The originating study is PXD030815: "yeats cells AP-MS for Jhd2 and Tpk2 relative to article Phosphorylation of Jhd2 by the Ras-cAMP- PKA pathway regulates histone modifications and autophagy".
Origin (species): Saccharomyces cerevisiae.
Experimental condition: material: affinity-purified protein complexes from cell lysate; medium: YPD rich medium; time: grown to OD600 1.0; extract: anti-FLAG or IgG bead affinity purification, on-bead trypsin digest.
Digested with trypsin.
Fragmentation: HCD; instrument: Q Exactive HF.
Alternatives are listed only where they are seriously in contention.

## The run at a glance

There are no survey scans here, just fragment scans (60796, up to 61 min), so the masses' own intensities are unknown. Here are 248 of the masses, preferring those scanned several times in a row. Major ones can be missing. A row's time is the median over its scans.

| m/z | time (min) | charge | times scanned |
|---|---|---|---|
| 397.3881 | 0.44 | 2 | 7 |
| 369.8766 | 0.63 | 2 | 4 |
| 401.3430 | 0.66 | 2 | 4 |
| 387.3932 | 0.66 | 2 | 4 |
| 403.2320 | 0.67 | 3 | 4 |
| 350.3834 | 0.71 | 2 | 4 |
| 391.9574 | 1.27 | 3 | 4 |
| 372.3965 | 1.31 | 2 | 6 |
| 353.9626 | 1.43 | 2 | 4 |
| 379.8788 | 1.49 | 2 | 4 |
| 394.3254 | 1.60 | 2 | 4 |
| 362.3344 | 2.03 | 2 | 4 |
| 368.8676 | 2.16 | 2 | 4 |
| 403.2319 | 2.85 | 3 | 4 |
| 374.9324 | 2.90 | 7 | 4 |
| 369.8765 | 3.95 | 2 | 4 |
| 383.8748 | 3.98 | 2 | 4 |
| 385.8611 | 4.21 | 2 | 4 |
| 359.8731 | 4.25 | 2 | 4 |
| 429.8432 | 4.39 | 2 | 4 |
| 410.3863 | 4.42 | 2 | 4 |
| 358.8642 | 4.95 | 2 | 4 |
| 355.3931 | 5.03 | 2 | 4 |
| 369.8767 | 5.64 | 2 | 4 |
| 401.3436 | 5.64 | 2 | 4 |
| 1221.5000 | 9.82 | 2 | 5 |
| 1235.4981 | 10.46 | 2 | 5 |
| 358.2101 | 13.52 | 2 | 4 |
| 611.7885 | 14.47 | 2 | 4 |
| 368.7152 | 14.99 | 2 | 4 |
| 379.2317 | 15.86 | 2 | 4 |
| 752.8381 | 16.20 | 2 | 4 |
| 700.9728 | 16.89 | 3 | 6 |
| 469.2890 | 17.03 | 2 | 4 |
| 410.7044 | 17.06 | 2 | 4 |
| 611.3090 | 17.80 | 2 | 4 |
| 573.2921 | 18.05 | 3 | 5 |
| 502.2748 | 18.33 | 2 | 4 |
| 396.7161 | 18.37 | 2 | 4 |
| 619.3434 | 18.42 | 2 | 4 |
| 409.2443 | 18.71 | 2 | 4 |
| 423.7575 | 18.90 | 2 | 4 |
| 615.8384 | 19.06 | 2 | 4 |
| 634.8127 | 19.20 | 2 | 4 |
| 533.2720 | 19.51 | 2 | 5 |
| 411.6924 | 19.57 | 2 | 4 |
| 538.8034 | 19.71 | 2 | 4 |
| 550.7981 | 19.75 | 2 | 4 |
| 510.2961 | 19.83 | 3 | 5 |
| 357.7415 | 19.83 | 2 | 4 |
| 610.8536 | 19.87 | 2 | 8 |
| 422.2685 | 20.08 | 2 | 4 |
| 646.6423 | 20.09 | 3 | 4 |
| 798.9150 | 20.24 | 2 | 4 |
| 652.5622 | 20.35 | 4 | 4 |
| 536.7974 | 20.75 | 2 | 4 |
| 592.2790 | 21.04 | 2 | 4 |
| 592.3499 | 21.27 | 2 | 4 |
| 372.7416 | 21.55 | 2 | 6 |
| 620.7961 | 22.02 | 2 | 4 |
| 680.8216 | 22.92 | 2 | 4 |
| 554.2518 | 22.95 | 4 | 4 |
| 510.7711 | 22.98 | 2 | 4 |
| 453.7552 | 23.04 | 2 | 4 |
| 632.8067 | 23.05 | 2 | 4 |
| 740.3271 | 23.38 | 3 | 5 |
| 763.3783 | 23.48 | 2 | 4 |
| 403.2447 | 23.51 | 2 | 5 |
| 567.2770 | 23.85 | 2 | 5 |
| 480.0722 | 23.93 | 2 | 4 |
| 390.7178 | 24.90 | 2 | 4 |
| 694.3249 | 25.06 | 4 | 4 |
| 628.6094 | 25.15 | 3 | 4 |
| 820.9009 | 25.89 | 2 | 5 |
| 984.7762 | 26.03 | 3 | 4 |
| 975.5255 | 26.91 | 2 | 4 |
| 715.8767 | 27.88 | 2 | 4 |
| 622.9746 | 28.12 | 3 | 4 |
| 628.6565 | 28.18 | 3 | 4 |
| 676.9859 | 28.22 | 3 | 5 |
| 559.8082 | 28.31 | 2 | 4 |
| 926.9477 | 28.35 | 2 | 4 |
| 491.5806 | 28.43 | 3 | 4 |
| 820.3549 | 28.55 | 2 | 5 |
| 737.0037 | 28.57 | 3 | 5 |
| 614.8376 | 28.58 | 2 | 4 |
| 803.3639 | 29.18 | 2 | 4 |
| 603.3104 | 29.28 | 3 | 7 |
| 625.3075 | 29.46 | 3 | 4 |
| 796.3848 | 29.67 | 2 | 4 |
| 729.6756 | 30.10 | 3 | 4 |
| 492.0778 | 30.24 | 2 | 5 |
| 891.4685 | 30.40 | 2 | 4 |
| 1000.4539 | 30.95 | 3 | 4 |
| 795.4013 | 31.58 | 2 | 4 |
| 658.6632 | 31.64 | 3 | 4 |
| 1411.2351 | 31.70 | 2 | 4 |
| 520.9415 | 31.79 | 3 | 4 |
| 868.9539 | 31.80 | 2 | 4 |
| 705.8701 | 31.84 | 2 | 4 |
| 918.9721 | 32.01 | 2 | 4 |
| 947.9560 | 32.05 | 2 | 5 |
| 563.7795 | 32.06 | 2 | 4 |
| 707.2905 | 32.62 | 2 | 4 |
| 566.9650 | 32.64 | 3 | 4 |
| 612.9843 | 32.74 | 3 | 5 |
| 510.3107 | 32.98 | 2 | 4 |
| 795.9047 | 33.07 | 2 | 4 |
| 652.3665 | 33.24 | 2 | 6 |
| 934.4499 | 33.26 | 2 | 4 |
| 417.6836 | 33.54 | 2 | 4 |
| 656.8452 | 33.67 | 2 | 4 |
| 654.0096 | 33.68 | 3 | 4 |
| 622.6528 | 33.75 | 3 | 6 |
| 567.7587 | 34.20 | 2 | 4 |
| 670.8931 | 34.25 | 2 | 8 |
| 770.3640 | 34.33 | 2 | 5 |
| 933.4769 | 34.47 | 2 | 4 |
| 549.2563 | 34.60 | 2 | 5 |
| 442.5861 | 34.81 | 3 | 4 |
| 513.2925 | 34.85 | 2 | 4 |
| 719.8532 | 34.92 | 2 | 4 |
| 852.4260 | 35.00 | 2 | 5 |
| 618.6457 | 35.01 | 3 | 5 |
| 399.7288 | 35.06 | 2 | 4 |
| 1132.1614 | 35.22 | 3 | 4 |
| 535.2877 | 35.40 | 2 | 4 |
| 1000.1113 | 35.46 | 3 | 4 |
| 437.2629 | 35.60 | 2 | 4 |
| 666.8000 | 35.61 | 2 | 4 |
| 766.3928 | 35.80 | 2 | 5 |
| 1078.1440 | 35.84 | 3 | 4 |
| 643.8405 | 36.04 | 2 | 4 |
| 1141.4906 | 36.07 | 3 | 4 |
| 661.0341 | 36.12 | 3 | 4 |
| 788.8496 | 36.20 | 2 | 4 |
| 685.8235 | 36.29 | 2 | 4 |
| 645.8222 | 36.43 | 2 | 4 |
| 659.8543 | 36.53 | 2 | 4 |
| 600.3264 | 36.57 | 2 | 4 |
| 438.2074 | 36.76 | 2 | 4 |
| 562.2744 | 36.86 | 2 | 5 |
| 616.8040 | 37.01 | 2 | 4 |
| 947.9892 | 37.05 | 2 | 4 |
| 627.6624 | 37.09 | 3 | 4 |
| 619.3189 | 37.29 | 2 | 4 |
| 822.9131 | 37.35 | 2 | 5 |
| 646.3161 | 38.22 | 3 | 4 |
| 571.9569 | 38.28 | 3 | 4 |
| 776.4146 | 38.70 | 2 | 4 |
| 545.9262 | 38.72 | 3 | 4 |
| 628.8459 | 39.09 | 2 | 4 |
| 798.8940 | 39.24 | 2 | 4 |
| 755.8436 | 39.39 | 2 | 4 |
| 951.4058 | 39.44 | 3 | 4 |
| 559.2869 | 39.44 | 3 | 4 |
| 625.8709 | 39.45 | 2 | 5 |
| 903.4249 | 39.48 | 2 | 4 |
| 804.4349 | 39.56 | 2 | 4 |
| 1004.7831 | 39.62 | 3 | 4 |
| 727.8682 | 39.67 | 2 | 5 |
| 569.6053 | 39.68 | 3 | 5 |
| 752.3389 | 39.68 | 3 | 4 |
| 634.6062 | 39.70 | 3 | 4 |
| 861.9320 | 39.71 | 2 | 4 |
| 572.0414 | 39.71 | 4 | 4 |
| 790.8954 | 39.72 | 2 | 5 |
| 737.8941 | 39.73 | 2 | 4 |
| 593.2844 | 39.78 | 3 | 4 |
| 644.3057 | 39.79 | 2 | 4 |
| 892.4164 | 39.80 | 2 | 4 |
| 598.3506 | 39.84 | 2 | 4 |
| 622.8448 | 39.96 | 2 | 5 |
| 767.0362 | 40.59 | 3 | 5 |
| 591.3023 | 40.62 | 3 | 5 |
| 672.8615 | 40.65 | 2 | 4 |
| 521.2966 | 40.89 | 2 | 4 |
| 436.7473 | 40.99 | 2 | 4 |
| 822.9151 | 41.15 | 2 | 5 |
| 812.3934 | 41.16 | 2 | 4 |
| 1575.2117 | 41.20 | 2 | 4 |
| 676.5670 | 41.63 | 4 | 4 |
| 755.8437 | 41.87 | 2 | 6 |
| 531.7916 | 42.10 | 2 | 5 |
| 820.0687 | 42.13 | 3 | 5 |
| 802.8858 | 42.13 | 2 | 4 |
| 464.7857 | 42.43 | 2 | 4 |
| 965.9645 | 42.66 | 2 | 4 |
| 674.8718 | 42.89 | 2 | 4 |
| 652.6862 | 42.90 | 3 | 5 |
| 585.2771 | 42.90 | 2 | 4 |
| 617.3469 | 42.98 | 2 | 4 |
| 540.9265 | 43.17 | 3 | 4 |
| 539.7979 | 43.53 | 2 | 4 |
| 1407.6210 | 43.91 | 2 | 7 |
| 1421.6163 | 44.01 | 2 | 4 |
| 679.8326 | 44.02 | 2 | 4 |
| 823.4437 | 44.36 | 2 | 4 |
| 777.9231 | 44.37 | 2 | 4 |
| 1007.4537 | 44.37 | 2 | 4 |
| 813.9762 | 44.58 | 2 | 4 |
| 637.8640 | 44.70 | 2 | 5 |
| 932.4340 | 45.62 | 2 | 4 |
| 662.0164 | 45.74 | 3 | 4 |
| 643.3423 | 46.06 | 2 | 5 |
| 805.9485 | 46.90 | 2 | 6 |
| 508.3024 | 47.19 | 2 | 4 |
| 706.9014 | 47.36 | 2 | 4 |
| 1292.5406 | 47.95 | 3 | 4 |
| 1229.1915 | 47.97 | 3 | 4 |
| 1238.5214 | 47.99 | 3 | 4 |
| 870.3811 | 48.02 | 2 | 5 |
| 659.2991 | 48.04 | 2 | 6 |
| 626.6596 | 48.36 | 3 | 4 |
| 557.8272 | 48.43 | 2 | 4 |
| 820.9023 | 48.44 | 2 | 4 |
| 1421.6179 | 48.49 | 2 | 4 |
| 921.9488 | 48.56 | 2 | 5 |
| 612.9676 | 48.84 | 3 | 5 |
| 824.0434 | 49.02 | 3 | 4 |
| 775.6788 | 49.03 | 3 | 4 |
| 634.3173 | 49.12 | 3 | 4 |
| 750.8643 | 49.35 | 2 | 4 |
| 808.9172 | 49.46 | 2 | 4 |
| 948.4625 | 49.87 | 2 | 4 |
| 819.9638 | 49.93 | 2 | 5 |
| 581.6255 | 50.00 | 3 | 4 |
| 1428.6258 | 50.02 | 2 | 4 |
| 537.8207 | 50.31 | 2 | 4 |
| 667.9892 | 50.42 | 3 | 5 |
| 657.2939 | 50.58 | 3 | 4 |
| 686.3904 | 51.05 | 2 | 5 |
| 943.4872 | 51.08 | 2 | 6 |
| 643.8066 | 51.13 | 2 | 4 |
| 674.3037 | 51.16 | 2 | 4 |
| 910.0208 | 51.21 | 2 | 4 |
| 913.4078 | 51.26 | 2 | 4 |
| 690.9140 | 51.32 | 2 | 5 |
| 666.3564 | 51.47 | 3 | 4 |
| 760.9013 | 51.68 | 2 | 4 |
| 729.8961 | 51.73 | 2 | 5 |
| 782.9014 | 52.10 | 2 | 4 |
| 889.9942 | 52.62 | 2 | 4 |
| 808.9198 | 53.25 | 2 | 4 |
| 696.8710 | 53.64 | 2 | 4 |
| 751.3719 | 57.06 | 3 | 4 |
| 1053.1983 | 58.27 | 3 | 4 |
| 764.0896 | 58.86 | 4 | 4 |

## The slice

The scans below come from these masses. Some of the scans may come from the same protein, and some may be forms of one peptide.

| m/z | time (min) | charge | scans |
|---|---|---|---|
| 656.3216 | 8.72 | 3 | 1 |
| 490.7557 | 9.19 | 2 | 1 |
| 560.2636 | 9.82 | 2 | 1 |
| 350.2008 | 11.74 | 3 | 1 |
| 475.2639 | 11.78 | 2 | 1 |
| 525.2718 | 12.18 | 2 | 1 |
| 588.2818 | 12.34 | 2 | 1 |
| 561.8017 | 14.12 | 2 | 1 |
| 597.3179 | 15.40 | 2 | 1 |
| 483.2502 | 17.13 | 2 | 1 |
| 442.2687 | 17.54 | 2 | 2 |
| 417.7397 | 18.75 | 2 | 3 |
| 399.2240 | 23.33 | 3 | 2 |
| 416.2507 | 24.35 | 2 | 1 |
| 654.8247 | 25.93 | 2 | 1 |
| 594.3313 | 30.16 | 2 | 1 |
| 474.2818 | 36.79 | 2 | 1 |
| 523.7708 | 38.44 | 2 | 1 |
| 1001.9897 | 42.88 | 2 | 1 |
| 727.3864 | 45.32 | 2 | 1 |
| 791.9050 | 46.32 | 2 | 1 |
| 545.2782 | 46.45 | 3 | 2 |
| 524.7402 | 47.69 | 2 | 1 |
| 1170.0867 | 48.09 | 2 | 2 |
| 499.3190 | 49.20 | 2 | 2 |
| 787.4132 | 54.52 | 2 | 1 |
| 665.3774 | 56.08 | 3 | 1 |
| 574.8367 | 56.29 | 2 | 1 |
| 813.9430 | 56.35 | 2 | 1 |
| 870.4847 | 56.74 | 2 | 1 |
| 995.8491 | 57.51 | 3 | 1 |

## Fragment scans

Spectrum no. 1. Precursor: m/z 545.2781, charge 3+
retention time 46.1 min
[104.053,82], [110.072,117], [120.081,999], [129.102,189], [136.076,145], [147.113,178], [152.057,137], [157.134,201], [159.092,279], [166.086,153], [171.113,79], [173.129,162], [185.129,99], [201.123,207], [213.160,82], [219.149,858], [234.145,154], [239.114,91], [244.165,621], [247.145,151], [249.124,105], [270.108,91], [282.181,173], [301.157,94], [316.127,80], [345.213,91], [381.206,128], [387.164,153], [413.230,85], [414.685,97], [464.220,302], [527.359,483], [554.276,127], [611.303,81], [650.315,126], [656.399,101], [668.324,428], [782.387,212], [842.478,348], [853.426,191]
Best match: AITHMIDALGTEFSK 99%
Labelled peaks: Imm-M = 104.053, Imm-H = 110.072, Imm-F = 120.081, y1-H2O = 129.102, y1 = 147.113, a2 = 157.134, b2 = 185.129, y2 = 234.145, b5 = 554.276, y5 = 611.303, y6-H2O = 650.315, y6 = 668.324, b7 = 782.387, b8 = 853.426

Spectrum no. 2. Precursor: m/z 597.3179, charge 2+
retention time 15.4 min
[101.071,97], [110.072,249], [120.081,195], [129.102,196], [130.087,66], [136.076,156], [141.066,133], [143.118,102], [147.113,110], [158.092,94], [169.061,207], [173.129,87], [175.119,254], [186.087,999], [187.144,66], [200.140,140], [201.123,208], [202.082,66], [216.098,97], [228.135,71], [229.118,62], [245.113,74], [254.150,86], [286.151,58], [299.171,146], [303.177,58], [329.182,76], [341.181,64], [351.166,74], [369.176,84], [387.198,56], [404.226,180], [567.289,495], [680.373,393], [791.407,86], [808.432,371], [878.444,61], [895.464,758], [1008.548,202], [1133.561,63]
Best match: ANLSQIYTQR 99%
Labelled peaks: Imm-Q = 101.071, Imm-Y = 136.076, a2 = 158.092, b2-NH3 = 169.061, internal LS-CO = 173.129, y1 = 175.119, b2 = 186.087, internal NL-CO = 200.140, internal LS = 201.123, internal SQ = 216.098, internal NL = 228.135, y2-NH3 = 286.151, b3 = 299.171, y2 = 303.177, internal LSQ = 329.182, b4-NH3 = 369.176, y3-NH3 = 387.198, y3 = 404.226, y4 = 567.289, y5 = 680.373, y6-NH3 = 791.407, y6 = 808.432, y7-NH3 = 878.444, y7 = 895.464, y8 = 1008.548

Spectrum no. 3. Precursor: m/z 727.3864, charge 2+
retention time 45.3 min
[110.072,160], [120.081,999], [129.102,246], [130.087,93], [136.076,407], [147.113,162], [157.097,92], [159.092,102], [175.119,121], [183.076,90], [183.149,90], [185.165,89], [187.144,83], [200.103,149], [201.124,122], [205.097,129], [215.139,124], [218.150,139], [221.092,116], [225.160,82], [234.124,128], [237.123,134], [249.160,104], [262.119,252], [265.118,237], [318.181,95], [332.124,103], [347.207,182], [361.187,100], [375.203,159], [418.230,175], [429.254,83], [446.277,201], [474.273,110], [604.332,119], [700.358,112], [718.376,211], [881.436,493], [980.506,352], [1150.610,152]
Best match: VGFGLVYNSVAEAK 99%
Labelled peaks: Imm-F = 120.081, a2 = 129.102, y1-NH3 = 130.087, Imm-Y = 136.076, y1 = 147.113, b2 = 157.097, y2-NH3 = 201.124, internal GF = 205.097, y2 = 218.150, internal GFG = 262.119, internal FGL = 318.181, b4 = 361.187, internal GFGL = 375.203, y4 = 418.230, a5 = 446.277, b5 = 474.273, y6 = 604.332, y7-H2O = 700.358, y7 = 718.376, y8 = 881.436, y9 = 980.506, y11 = 1150.610

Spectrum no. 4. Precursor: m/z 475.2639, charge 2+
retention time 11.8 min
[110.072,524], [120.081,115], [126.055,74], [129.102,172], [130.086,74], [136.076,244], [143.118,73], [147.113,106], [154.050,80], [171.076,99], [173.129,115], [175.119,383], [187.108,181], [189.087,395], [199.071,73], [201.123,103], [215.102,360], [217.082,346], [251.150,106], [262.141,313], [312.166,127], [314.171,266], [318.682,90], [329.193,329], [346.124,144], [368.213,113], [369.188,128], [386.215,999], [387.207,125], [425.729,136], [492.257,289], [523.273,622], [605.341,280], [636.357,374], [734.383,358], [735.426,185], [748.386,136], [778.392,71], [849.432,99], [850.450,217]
Best match: VDVLHPNR 99%
Labelled peaks: Imm-H = 110.072, y1 = 175.119, a2 = 187.108, b2 = 215.102, internal LH = 251.150, y4++ = 262.141, b3 = 314.171, y5++ = 318.682, y6++ = 368.213, y3-NH3 = 369.188, y3 = 386.215, y7++ = 425.729, y4 = 523.273, y5 = 636.357, y6 = 735.426, y7 = 850.450

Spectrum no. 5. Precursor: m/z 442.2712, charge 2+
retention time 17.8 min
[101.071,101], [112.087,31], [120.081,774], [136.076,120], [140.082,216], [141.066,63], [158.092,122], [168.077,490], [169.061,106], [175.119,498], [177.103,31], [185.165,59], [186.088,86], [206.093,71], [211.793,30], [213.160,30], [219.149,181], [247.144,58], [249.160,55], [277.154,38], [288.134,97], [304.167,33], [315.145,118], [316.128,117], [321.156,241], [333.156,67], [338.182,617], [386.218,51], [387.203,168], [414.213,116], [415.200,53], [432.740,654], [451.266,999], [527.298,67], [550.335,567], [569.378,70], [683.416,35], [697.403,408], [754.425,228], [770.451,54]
Best match: ISNPLLAR 80%
Labelled peaks: Imm-R-NH3 = 112.087, y1-NH3 = 158.092, y1 = 175.119, y5 = 569.378, y6 = 683.416, y7 = 770.451

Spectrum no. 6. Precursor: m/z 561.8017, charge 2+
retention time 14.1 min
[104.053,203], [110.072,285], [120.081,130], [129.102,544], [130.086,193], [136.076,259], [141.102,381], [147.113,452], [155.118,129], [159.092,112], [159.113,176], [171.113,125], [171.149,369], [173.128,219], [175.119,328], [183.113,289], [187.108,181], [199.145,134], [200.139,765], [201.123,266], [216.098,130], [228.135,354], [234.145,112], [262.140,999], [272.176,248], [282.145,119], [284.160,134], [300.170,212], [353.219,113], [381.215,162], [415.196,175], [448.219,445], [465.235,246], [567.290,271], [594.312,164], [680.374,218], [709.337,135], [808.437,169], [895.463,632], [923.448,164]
Compared with scan 2, the neutral mass is about 71.03 Da lighter. Recurring here: that scan's y1, y4, y5, y6 and y7. Moved by the same mass: scan 2's b3 to 228.135 (b2 here).
Best match: NLSQIYTQR 90%
Labelled peaks: Imm-Y = 136.076, y1 = 175.119, a2 = 200.139, b2 = 228.135, y4 = 567.290, y5 = 680.374, y6 = 808.437, y7 = 895.463

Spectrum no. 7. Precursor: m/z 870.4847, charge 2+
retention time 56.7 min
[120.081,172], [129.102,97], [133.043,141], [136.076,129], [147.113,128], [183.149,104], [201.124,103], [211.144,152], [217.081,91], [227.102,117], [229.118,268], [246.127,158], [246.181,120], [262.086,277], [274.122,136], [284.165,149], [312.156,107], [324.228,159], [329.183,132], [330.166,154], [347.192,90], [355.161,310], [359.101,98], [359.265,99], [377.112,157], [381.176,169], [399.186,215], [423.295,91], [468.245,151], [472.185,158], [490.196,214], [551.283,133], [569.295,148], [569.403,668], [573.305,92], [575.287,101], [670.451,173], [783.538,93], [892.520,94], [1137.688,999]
Best match: LDTC(cam)LPEQLTPLLVK 99%
Labelled peaks: y1-H2O = 129.102, Imm-C(cam) = 133.043, y1 = 147.113, internal LP-CO = 183.149, a2 = 201.124, internal LP = 211.144, internal DT = 217.081, internal PE = 227.102, b2 = 229.118, internal C(cam)L-CO = 246.127, y2 = 246.181, internal TC(cam) = 262.086, internal C(cam)L = 274.122, b3-H2O = 312.156, internal PLL = 324.228, b3 = 330.166, internal PEQ = 355.161, internal DTC(cam)-H2O = 359.101, y3 = 359.265, internal DTC(cam) = 377.112, internal PLLV = 423.295, internal LPEQ = 468.245, b4-H2O = 472.185, b4 = 490.196, internal PEQLT = 569.295, y5 = 569.403, y6 = 670.451, y7 = 783.538, y10 = 1137.688

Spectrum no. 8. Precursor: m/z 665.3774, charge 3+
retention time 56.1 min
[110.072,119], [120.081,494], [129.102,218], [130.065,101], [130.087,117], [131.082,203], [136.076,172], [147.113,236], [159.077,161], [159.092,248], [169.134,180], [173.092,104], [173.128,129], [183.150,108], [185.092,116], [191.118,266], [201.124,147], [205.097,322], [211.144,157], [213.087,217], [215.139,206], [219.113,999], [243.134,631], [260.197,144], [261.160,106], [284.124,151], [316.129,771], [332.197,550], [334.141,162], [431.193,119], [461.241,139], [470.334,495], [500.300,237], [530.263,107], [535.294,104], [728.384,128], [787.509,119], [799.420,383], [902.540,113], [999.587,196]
Best match: KELDEIAPVPDAFVPIIK 90%
Labelled peaks: Imm-F = 120.081, y1-H2O = 129.102, y1-NH3 = 130.087, y1 = 147.113, y2 = 260.197, internal PDA = 284.124, internal DAF = 334.141, internal PDAF = 431.193, y4 = 470.334, y9++ = 500.300, internal PDAFV = 530.263, b6 = 728.384, y7 = 787.509, b7 = 799.420, y8 = 902.540, y9 = 999.587

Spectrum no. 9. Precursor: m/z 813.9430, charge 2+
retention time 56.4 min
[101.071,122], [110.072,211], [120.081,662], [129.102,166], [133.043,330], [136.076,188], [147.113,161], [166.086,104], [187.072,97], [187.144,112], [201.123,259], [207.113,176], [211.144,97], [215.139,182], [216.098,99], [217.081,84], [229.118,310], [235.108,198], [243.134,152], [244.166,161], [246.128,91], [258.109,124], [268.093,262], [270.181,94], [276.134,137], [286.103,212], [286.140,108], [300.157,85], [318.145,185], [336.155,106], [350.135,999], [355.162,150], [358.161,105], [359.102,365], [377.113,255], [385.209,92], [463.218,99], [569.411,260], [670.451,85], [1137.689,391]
Relative to scan 7, the neutral mass is about 113.08 Da lighter. The peaks in common include that scan's y1, y6 and y10. Moved by the same mass: scan 7's b3 to 217.081 (b2 here), b4 to 377.113 (b3 here).
Best match: DTC(cam)LPEQLTPLLVK 90%
Labelled peaks: Imm-Q = 101.071, y1-H2O = 129.102, Imm-C(cam) = 133.043, y1 = 147.113, b2 = 217.081, b3-H2O = 359.102, b3 = 377.113, y6 = 670.451, y10 = 1137.689

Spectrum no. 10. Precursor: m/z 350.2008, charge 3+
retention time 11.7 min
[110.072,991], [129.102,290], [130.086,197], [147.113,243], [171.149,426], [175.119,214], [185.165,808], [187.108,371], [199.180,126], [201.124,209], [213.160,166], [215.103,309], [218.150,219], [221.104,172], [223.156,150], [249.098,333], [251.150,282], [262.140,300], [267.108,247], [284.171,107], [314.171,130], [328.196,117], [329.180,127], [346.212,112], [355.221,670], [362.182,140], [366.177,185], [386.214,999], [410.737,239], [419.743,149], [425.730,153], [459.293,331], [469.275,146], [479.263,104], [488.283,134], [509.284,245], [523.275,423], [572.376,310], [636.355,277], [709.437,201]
Relative to scan 4, this peptide measures about 99.07 Da heavier. Shared peaks include that scan's y1, y3, y4, y4++, y5 and y7++. Moved by the same mass: that scan's b2 to 314.171 (b3 here).
Best match: VVDVLHPNR 99%
Labelled peaks: Imm-H = 110.072, a2 = 171.149, y1 = 175.119, y4++ = 262.140, b3 = 314.171, y3 = 386.214, y7++ = 425.730, y4 = 523.275, y5 = 636.355

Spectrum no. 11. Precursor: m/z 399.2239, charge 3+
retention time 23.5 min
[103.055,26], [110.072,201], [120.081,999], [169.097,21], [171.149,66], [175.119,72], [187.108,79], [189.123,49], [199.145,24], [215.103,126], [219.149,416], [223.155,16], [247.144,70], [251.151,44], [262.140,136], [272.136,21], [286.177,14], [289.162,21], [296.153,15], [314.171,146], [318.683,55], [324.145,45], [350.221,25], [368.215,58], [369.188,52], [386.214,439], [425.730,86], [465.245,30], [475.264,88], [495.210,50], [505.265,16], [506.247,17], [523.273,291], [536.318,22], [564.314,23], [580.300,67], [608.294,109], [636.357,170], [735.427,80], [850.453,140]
Compared with scan 10, the neutral mass is about 147.07 Da heavier. Recurring here: that scan's y1, y3, y4, y4++, y5 and y7++.
Best match: FVVDVLHPNR 99%
Labelled peaks: Imm-H = 110.072, Imm-F = 120.081, internal VV-CO = 171.149, y1 = 175.119, internal VD-CO = 187.108, internal VV = 199.145, internal VD = 215.103, a2 = 219.149, internal LH-CO = 223.155, b2 = 247.144, internal LH = 251.151, y4++ = 262.140, y2-NH3 = 272.136, y2 = 289.162, internal VVD = 314.171, y5++ = 318.683, internal VLH = 350.221, y6++ = 368.215, y3-NH3 = 369.188, y3 = 386.214, y7++ = 425.730, internal DVLH = 465.245, y8++ = 475.264, y4-H2O = 505.265, y4-NH3 = 506.247, y4 = 523.273, y5 = 636.357, y6 = 735.427, y7 = 850.453

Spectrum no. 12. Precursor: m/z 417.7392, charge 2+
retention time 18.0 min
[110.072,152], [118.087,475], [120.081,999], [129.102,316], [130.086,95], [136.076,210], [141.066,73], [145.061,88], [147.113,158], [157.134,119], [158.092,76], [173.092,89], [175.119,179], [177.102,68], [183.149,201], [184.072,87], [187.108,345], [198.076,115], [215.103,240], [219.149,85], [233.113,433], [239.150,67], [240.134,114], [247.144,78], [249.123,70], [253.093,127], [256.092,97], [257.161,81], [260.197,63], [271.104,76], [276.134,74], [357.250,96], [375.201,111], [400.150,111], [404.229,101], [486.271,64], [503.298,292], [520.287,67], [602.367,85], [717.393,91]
Best match: KQFVVDV 98%
Labelled peaks: y1 = 118.087, Imm-F = 120.081, y2-H2O = 215.103, internal FV-CO = 219.149, y2 = 233.113, b2-H2O = 239.150, b2-NH3 = 240.134, internal FV = 247.144, b2 = 257.161, internal QF = 276.134, internal QFV = 375.201, b3 = 404.229, b4-NH3 = 486.271, b4 = 503.298, b5 = 602.367, b6 = 717.393

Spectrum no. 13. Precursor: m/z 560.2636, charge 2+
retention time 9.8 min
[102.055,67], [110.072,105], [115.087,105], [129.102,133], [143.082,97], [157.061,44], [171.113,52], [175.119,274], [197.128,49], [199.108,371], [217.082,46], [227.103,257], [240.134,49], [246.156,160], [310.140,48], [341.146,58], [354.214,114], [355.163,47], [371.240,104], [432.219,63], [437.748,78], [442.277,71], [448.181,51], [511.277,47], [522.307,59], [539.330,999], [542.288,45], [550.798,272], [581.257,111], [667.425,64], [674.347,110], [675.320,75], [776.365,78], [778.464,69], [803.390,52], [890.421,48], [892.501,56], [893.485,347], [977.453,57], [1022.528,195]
Best match: AASSEIEADAR 90%
Labelled peaks: Imm-E = 102.055, a2 = 115.087, b2 = 143.082, y1 = 175.119, y2 = 246.156, y4 = 432.219, y6 = 674.347, y7 = 803.390, y8 = 890.421, y9 = 977.453

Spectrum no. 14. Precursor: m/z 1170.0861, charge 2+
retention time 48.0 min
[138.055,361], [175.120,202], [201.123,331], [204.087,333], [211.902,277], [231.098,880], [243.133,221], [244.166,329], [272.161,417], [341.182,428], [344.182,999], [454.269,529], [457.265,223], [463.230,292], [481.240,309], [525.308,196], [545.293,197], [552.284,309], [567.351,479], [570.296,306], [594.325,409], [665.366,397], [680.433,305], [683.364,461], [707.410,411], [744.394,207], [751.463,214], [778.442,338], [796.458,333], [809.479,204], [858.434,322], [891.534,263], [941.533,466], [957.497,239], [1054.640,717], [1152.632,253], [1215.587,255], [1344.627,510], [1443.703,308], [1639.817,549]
Best match: TEIIENPVVEEEVNAQTEAPK 99%
Labelled peaks: b2 = 231.098, y2 = 244.166, b3 = 344.182, b4 = 457.265, y5 = 545.293, y7 = 744.394, y8 = 858.434, y9 = 957.497, y11 = 1215.587, y12 = 1344.627, y13 = 1443.703, y15 = 1639.817

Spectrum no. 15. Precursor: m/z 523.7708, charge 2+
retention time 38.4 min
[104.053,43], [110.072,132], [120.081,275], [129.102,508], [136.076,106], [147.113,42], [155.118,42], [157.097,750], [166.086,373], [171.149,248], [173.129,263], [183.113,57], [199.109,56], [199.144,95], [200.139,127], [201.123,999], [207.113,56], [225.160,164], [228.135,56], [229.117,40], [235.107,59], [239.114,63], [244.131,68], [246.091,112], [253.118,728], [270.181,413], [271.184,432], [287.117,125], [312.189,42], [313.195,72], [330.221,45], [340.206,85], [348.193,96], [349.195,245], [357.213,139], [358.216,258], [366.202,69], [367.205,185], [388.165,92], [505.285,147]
Best match: VVEFAITHM 30%
Labelled peaks: Imm-M = 104.053, Imm-H = 110.072, Imm-F = 120.081, a2 = 171.149, b2 = 199.144, y2 = 287.117, y3 = 388.165

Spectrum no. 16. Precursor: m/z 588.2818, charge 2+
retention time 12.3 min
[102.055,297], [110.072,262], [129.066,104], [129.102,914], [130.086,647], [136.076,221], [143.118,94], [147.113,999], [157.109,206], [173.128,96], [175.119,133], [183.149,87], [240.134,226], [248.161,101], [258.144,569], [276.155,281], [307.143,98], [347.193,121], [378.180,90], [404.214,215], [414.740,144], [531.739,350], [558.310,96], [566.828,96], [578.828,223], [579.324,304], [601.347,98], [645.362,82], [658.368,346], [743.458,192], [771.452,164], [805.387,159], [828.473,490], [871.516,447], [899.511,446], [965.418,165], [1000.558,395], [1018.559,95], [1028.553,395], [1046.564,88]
Best match: LPC(cam)GGAIEAC(cam)K 99%
Labelled peaks: Imm-E = 102.055, y1-H2O = 129.102, y1-NH3 = 130.086, y1 = 147.113, a2 = 183.149, y2 = 307.143, y3 = 378.180, y10++ = 531.739, y8 = 805.387, y9 = 965.418

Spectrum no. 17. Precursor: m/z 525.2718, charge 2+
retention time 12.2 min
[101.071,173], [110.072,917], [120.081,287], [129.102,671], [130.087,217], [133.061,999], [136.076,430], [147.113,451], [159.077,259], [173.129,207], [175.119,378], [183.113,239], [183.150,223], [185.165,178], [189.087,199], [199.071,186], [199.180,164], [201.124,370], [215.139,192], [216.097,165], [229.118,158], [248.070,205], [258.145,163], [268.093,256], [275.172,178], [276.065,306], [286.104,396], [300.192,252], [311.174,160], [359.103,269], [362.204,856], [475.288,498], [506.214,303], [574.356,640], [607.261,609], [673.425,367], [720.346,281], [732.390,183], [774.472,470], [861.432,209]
Best match: DC(cam)TVVISQK 90%
Labelled peaks: Imm-Q = 101.071, y1-H2O = 129.102, y1-NH3 = 130.087, y1 = 147.113, a2 = 248.070, y2-NH3 = 258.145, y2 = 275.172, b2 = 276.065, internal TVV = 300.192, b3-H2O = 359.103, y3 = 362.204, y4 = 475.288, y5 = 574.356, y6 = 673.425, y7 = 774.472

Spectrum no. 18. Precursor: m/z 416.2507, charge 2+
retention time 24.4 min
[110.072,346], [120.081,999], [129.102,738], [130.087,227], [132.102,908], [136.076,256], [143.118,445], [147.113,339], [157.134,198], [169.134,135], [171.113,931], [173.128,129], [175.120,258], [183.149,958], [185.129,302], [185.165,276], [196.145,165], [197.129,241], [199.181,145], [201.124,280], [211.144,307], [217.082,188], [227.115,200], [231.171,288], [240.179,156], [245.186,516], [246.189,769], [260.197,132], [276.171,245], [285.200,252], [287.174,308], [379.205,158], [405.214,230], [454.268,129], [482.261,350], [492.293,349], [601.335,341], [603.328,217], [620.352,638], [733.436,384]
Best match: PLQLFGR selected as M+1 99%
Labelled peaks: Imm-F = 120.081, y1 = 175.120, a2 = 183.149, b2 = 211.144, y4 = 492.293, y5-NH3 = 603.328, y5 = 620.352, y6 = 733.436

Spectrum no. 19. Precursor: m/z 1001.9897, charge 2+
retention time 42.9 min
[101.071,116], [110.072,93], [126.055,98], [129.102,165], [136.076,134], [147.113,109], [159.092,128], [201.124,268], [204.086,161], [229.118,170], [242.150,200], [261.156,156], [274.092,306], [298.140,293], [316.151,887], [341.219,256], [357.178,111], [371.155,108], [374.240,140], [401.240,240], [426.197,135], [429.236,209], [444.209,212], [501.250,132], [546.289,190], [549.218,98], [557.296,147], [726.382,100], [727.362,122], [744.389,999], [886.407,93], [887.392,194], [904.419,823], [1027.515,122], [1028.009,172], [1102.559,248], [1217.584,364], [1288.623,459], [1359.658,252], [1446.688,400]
Best match: LSDLQSAADVVC(cam)PTGDLNK 99%
Labelled peaks: Imm-Q = 101.071, y1-H2O = 129.102, y1 = 147.113, b2 = 201.124, internal DL = 229.118, internal LQ = 242.150, y2 = 261.156, b3-H2O = 298.140, b3 = 316.151, internal DLQ = 357.178, internal PTGD = 371.155, y3 = 374.240, a4 = 401.240, b4 = 429.236, internal SDLQ = 444.209, y5 = 546.289, b5 = 557.296, y7-H2O = 726.382, y7-NH3 = 727.362, y7 = 744.389, y8-H2O = 886.407, y8-NH3 = 887.392, y8 = 904.419, y10 = 1102.559, y11 = 1217.584, y12 = 1288.623, y13 = 1359.658, y14 = 1446.688

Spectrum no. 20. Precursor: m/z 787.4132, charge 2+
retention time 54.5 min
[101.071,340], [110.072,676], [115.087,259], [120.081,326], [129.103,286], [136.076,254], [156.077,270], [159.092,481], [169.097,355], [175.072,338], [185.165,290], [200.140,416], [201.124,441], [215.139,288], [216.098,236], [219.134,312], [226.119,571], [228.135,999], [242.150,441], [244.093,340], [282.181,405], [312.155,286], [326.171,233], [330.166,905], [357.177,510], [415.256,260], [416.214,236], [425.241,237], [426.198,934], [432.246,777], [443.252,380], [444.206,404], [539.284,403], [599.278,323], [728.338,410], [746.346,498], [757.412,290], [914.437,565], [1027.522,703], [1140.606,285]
Best match: no confident match

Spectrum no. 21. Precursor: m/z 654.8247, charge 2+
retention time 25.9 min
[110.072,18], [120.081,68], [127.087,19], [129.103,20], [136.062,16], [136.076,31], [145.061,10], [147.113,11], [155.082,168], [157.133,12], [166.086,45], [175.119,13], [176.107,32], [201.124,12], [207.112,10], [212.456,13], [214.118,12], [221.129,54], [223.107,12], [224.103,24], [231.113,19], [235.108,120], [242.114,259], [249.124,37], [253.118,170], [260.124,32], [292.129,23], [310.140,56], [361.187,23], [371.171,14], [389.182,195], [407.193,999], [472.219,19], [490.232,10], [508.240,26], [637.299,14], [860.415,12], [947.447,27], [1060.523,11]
Best match: FTLSAENIEER 80%
Labelled peaks: Imm-F = 120.081, y1 = 175.119, a2 = 221.129, b2-H2O = 231.113, b2 = 249.124, y7 = 860.415, y8 = 947.447, y9 = 1060.523

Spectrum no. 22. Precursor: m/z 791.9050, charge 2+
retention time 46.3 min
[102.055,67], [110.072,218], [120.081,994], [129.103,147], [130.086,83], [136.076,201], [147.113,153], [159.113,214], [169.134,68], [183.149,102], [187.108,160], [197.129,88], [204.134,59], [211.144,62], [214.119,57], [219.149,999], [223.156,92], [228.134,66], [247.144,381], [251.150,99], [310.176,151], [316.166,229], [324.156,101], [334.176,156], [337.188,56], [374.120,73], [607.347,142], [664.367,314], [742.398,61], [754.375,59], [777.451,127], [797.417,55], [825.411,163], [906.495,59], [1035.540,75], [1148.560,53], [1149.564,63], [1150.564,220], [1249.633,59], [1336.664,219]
Best match: FVSVDEELGPSIYK 99%
Labelled peaks: Imm-E = 102.055, Imm-F = 120.081, y1-H2O = 129.103, y1-NH3 = 130.086, Imm-Y = 136.076, y1 = 147.113, internal VS-CO = 159.113, internal VS = 187.108, a2 = 219.149, b2 = 247.144, y2 = 310.176, b3-H2O = 316.166, b3 = 334.176, internal DEE = 374.120, y5 = 607.347, y6 = 664.367, y7 = 777.451, y8 = 906.495, y9 = 1035.540, y10 = 1150.564, y11 = 1249.633, y12 = 1336.664

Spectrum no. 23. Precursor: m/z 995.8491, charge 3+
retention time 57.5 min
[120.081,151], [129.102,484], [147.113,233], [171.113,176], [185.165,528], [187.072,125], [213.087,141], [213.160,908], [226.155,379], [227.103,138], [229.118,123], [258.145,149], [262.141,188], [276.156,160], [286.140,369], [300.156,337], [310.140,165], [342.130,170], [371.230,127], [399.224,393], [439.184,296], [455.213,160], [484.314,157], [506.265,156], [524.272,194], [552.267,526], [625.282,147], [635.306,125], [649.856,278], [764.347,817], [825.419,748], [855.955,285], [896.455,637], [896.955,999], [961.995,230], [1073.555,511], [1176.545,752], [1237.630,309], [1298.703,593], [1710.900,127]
Best match: VLIGEPPDELPDPLSDPKPEVIEMIDK 90%
Labelled peaks: y1-H2O = 129.102, y1 = 147.113, a2 = 185.165, b2 = 213.160, y2 = 262.141, internal IGE = 300.156, internal PPD = 310.140, internal PDE = 342.130, internal EPPD = 439.184, internal PDEL = 455.213, y4 = 506.265, internal PPDEL = 552.267, internal PDPLSD = 625.282, y5 = 635.306, y11++ = 649.856, y15++ = 855.955, y17++ = 961.995, y9 = 1073.555, y22++ = 1237.630, y11 = 1298.703, y15 = 1710.900

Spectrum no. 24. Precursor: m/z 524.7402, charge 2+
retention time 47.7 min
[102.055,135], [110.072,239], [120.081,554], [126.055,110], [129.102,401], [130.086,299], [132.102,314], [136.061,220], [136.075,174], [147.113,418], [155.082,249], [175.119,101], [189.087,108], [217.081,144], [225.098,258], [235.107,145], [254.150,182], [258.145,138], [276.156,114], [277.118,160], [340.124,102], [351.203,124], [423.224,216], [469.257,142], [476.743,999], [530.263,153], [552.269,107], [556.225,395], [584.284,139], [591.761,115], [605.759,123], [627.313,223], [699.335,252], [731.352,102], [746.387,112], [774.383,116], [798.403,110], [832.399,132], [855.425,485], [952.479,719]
Best match: TDTFDFFR 99%
Labelled peaks: Imm-F = 120.081, y1 = 175.119, a2 = 189.087, b2 = 217.081, y3 = 469.257, y4 = 584.284, y5 = 731.352, y6 = 832.399

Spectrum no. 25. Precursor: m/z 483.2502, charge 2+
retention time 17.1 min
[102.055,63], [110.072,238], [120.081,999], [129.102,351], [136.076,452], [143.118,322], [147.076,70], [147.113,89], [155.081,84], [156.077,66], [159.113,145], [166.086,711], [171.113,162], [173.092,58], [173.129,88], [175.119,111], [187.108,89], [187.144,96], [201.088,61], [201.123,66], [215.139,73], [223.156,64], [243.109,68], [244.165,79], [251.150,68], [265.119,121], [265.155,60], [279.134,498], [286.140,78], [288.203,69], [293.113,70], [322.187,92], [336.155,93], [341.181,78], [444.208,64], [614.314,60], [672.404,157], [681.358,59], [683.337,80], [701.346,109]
Best match: AEKDAVSVF 99%
Labelled peaks: Imm-E = 102.055, Imm-F = 120.081, y1 = 166.086, a2 = 173.092, b2 = 201.088, y2 = 265.155, internal DAV = 286.140, b4 = 444.208, b6 = 614.314, b7-H2O = 683.337, b7 = 701.346

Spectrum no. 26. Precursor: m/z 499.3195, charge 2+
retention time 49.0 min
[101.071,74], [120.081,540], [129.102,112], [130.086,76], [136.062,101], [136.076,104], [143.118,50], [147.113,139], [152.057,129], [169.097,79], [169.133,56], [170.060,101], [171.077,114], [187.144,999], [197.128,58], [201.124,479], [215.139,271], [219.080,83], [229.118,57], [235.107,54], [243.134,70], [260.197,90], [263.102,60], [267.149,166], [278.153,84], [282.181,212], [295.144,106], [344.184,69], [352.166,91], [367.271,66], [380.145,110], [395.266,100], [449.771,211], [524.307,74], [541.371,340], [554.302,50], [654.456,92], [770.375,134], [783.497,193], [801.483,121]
Best match: TLEIPALIK 99%
Labelled peaks: y1-H2O = 129.102, y1-NH3 = 130.086, y1 = 147.113, a2 = 187.144, b2-H2O = 197.128, b2 = 215.139, y2 = 260.197, internal IPA = 282.181, b3 = 344.184, internal IPAL = 395.266, y5 = 541.371, y6 = 654.456, y7 = 783.497

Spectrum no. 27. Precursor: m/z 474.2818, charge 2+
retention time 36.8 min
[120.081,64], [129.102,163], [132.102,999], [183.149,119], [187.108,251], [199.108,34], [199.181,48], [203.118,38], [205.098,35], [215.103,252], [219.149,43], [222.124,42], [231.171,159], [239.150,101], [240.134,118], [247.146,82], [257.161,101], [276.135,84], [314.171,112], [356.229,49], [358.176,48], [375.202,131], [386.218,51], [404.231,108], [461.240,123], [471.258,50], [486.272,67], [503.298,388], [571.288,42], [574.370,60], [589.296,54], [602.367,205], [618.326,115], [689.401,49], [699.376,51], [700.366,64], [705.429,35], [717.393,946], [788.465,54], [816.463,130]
Compared with scan 12, this peptide measures about 113.09 Da heavier. The peaks in common include scan 12's b2, b3, b4, b5 and b6. Moved by the same mass: that scan's y1 to 231.171 (y2 here).
Best match: KQFVVDVL 99%
Labelled peaks: Imm-F = 120.081, y1 = 132.102, internal VD-CO = 187.108, internal VD = 215.103, internal FV-CO = 219.149, y2 = 231.171, b2-H2O = 239.150, b2-NH3 = 240.134, internal FV = 247.146, b2 = 257.161, internal QF = 276.135, internal VVD = 314.171, internal QFV = 375.202, b3-H2O = 386.218, b3 = 404.231, internal FVVD = 461.240, b4-NH3 = 486.272, b4 = 503.298, a5 = 574.370, b5 = 602.367, a6 = 689.401, b6-NH3 = 700.366, b6 = 717.393, a7 = 788.465, b7 = 816.463

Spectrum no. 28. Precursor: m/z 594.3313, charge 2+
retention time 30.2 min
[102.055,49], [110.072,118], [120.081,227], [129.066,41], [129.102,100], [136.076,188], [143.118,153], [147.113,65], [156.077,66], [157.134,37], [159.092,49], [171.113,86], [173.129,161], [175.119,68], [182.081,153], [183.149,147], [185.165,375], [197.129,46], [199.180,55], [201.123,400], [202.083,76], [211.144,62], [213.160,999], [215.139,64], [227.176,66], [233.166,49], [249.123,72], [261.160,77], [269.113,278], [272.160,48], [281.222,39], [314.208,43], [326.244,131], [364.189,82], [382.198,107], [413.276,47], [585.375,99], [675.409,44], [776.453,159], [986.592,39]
Best match: SNPITAVITGSK 60%
Labelled peaks: y1-H2O = 129.102, y1 = 147.113, b2 = 202.083, y7 = 675.409, y8 = 776.453, y10 = 986.592

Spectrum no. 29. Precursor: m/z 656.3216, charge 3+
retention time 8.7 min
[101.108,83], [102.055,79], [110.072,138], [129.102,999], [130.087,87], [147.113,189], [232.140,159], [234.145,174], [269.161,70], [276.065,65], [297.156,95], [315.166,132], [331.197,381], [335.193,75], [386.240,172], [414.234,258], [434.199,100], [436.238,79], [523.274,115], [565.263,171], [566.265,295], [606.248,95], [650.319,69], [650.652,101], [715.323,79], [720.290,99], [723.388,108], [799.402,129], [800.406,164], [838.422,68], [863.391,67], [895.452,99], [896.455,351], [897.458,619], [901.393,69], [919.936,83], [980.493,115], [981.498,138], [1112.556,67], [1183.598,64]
Best match: KLEENKEEEN(deam)SLSTTSK 95%
Labelled peaks: a1 = 101.108, Imm-E = 102.055, y1-H2O = 129.102, y1-NH3 = 130.087, y1 = 147.113, y2 = 234.145, y3 = 335.193, y4 = 436.238, y5 = 523.274, b9++ = 565.263, precursor-H2O+++ = 650.319, precursor-NH3+++ = 650.652, y7 = 723.388, y8 = 838.422, y15++ = 863.391, y16++ = 919.936

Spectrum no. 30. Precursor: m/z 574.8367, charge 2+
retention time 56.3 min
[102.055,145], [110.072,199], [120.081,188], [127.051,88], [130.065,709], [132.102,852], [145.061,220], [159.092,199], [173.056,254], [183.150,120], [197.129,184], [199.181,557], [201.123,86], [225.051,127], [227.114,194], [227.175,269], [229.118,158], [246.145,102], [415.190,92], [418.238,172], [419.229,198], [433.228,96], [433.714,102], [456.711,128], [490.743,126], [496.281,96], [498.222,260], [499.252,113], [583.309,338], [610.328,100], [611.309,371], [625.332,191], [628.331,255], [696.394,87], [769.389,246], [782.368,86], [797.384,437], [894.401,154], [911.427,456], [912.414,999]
Best match: LLSPLADVLHA 65%
Labelled peaks: Imm-H = 110.072, a2 = 199.181, y2 = 227.114, b2 = 227.175, y8++ = 418.238, y6 = 625.332

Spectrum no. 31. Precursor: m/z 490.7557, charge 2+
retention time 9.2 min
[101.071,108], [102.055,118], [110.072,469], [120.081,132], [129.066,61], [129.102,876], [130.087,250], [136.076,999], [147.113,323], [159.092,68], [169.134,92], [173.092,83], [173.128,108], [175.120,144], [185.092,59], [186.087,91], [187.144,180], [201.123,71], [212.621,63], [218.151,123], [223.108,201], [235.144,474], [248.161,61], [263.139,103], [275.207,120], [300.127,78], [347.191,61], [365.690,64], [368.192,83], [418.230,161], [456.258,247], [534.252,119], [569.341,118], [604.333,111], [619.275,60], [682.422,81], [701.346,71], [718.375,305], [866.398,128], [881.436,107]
Against scan 3, this peptide measures about 473.26 Da lighter. Recurring here: scan 3's y1, y2, y4, y6, y7 and y8.
Best match: VYNSVAEAK 99%
Labelled peaks: Imm-E = 102.055, y1-H2O = 129.102, y1-NH3 = 130.087, Imm-Y = 136.076, y1 = 147.113, y2-NH3 = 201.123, y2 = 218.151, a2 = 235.144, b2 = 263.139, y3 = 347.191, y4 = 418.230, y6 = 604.333, y7-NH3 = 701.346, y7 = 718.375, y8 = 881.436

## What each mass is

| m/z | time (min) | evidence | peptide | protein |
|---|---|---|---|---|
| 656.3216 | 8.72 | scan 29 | KLEENKEEEN(deam)SLSTTSK | HDA1 |
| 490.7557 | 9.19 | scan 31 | VYNSVAEAK | RPS24A |
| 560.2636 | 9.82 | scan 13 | AASSEIEADAR | LYS4 |
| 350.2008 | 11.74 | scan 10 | VVDVLHPNR | RPS24A |
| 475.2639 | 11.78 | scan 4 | VDVLHPNR | RPS24A |
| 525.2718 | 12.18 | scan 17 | DC(cam)TVVISQK | SCL1 |
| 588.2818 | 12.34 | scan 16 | LPC(cam)GGAIEAC(cam)K | HDA1 |
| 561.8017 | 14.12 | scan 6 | NLSQIYTQR | SCL1 |
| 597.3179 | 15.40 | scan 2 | ANLSQIYTQR | SCL1 |
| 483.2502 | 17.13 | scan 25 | AEKDAVSVF | RPS24A |
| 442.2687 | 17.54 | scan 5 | ISNPLLAR (uncertain) | RPS24A, if the peptide is right |
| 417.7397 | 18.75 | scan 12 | KQFVVDV | RPS24A |
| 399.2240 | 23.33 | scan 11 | FVVDVLHPNR | RPS24A |
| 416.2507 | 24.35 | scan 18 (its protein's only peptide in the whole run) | PLQLFGR selected as M+1 | YOR292C (rests on one peptide) |
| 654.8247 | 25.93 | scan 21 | FTLSAENIEER (uncertain) | SCL1, if the peptide is right |
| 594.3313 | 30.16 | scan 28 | SNPITAVITGSK (uncertain) | AIM45, if the peptide is right |
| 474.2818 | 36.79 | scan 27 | KQFVVDVL | RPS24A |
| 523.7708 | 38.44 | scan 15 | VVEFAITHM (only a guess) | SCL1, if the peptide is right |
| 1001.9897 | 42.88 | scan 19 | LSDLQSAADVVC(cam)PTGDLNK | LYS4 |
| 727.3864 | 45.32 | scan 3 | VGFGLVYNSVAEAK | RPS24A |
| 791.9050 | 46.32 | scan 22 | FVSVDEELGPSIYK | SCL1 |
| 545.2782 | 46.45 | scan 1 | AITHMIDALGTEFSK | SCL1 |
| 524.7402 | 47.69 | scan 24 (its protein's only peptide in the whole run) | TDTFDFFR | YOR292C (rests on one peptide) |
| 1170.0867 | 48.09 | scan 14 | TEIIENPVVEEEVNAQTEAPK | LYS4 |
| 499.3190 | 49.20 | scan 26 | TLEIPALIK | LYS4 |
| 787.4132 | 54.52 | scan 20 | no label | - |
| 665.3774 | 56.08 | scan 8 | KELDEIAPVPDAFVPIIK | PAP1 |
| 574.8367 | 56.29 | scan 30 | LLSPLADVLHA (uncertain) | AIM45, if the peptide is right |
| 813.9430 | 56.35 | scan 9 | DTC(cam)LPEQLTPLLVK | AIM45 |
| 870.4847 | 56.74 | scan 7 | LDTC(cam)LPEQLTPLLVK | AIM45 |
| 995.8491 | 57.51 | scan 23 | VLIGEPPDELPDPLSDPKPEVIEMIDK | HDA1 |

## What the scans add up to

- Scans 1, 2, 6, 17 and 22: 5 peptides of Proteasome subunit alpha type-1 (SCL1, P21243). These scans cover residues 49-57, 122-131, 143-156 and 206-220 of its 252 residues. Scans 15 and 21 may belong here too.
- Scans 3, 4, 10, 11, 12, 25, 27 and 31: 8 peptides of Small ribosomal subunit protein eS24A (RPS24A, P0CX31). These scans cover residues 21-32, 50-58 and 70-83 of its 135 residues. Scan 5 may belong here too.
- Scans 7 and 9: 2 peptides of Probable electron transfer flavoprotein subunit alpha, mitochondrial (AIM45, Q12480). These scans cover residues 91-105 of its 344 residues. Scans 28 and 30 may belong here too.
- Scans 13, 14, 19 and 26: 4 peptides of Homoaconitase, mitochondrial (LYS4, P49367). These scans cover residues 345-363, 377-387, 479-499 and 614-622 of its 693 residues.
- Scans 16, 23 and 29: 3 peptides of Histone deacetylase HDA1 (HDA1, P53973). These scans cover residues 21-37, 176-186 and 393-419 of its 706 residues.
- Scans 18 and 24: 2 peptides of Vacuolar membrane protein YOR292C (YOR292C, Q08743). These scans cover residues 2-8 and 175-182 of its 309 residues.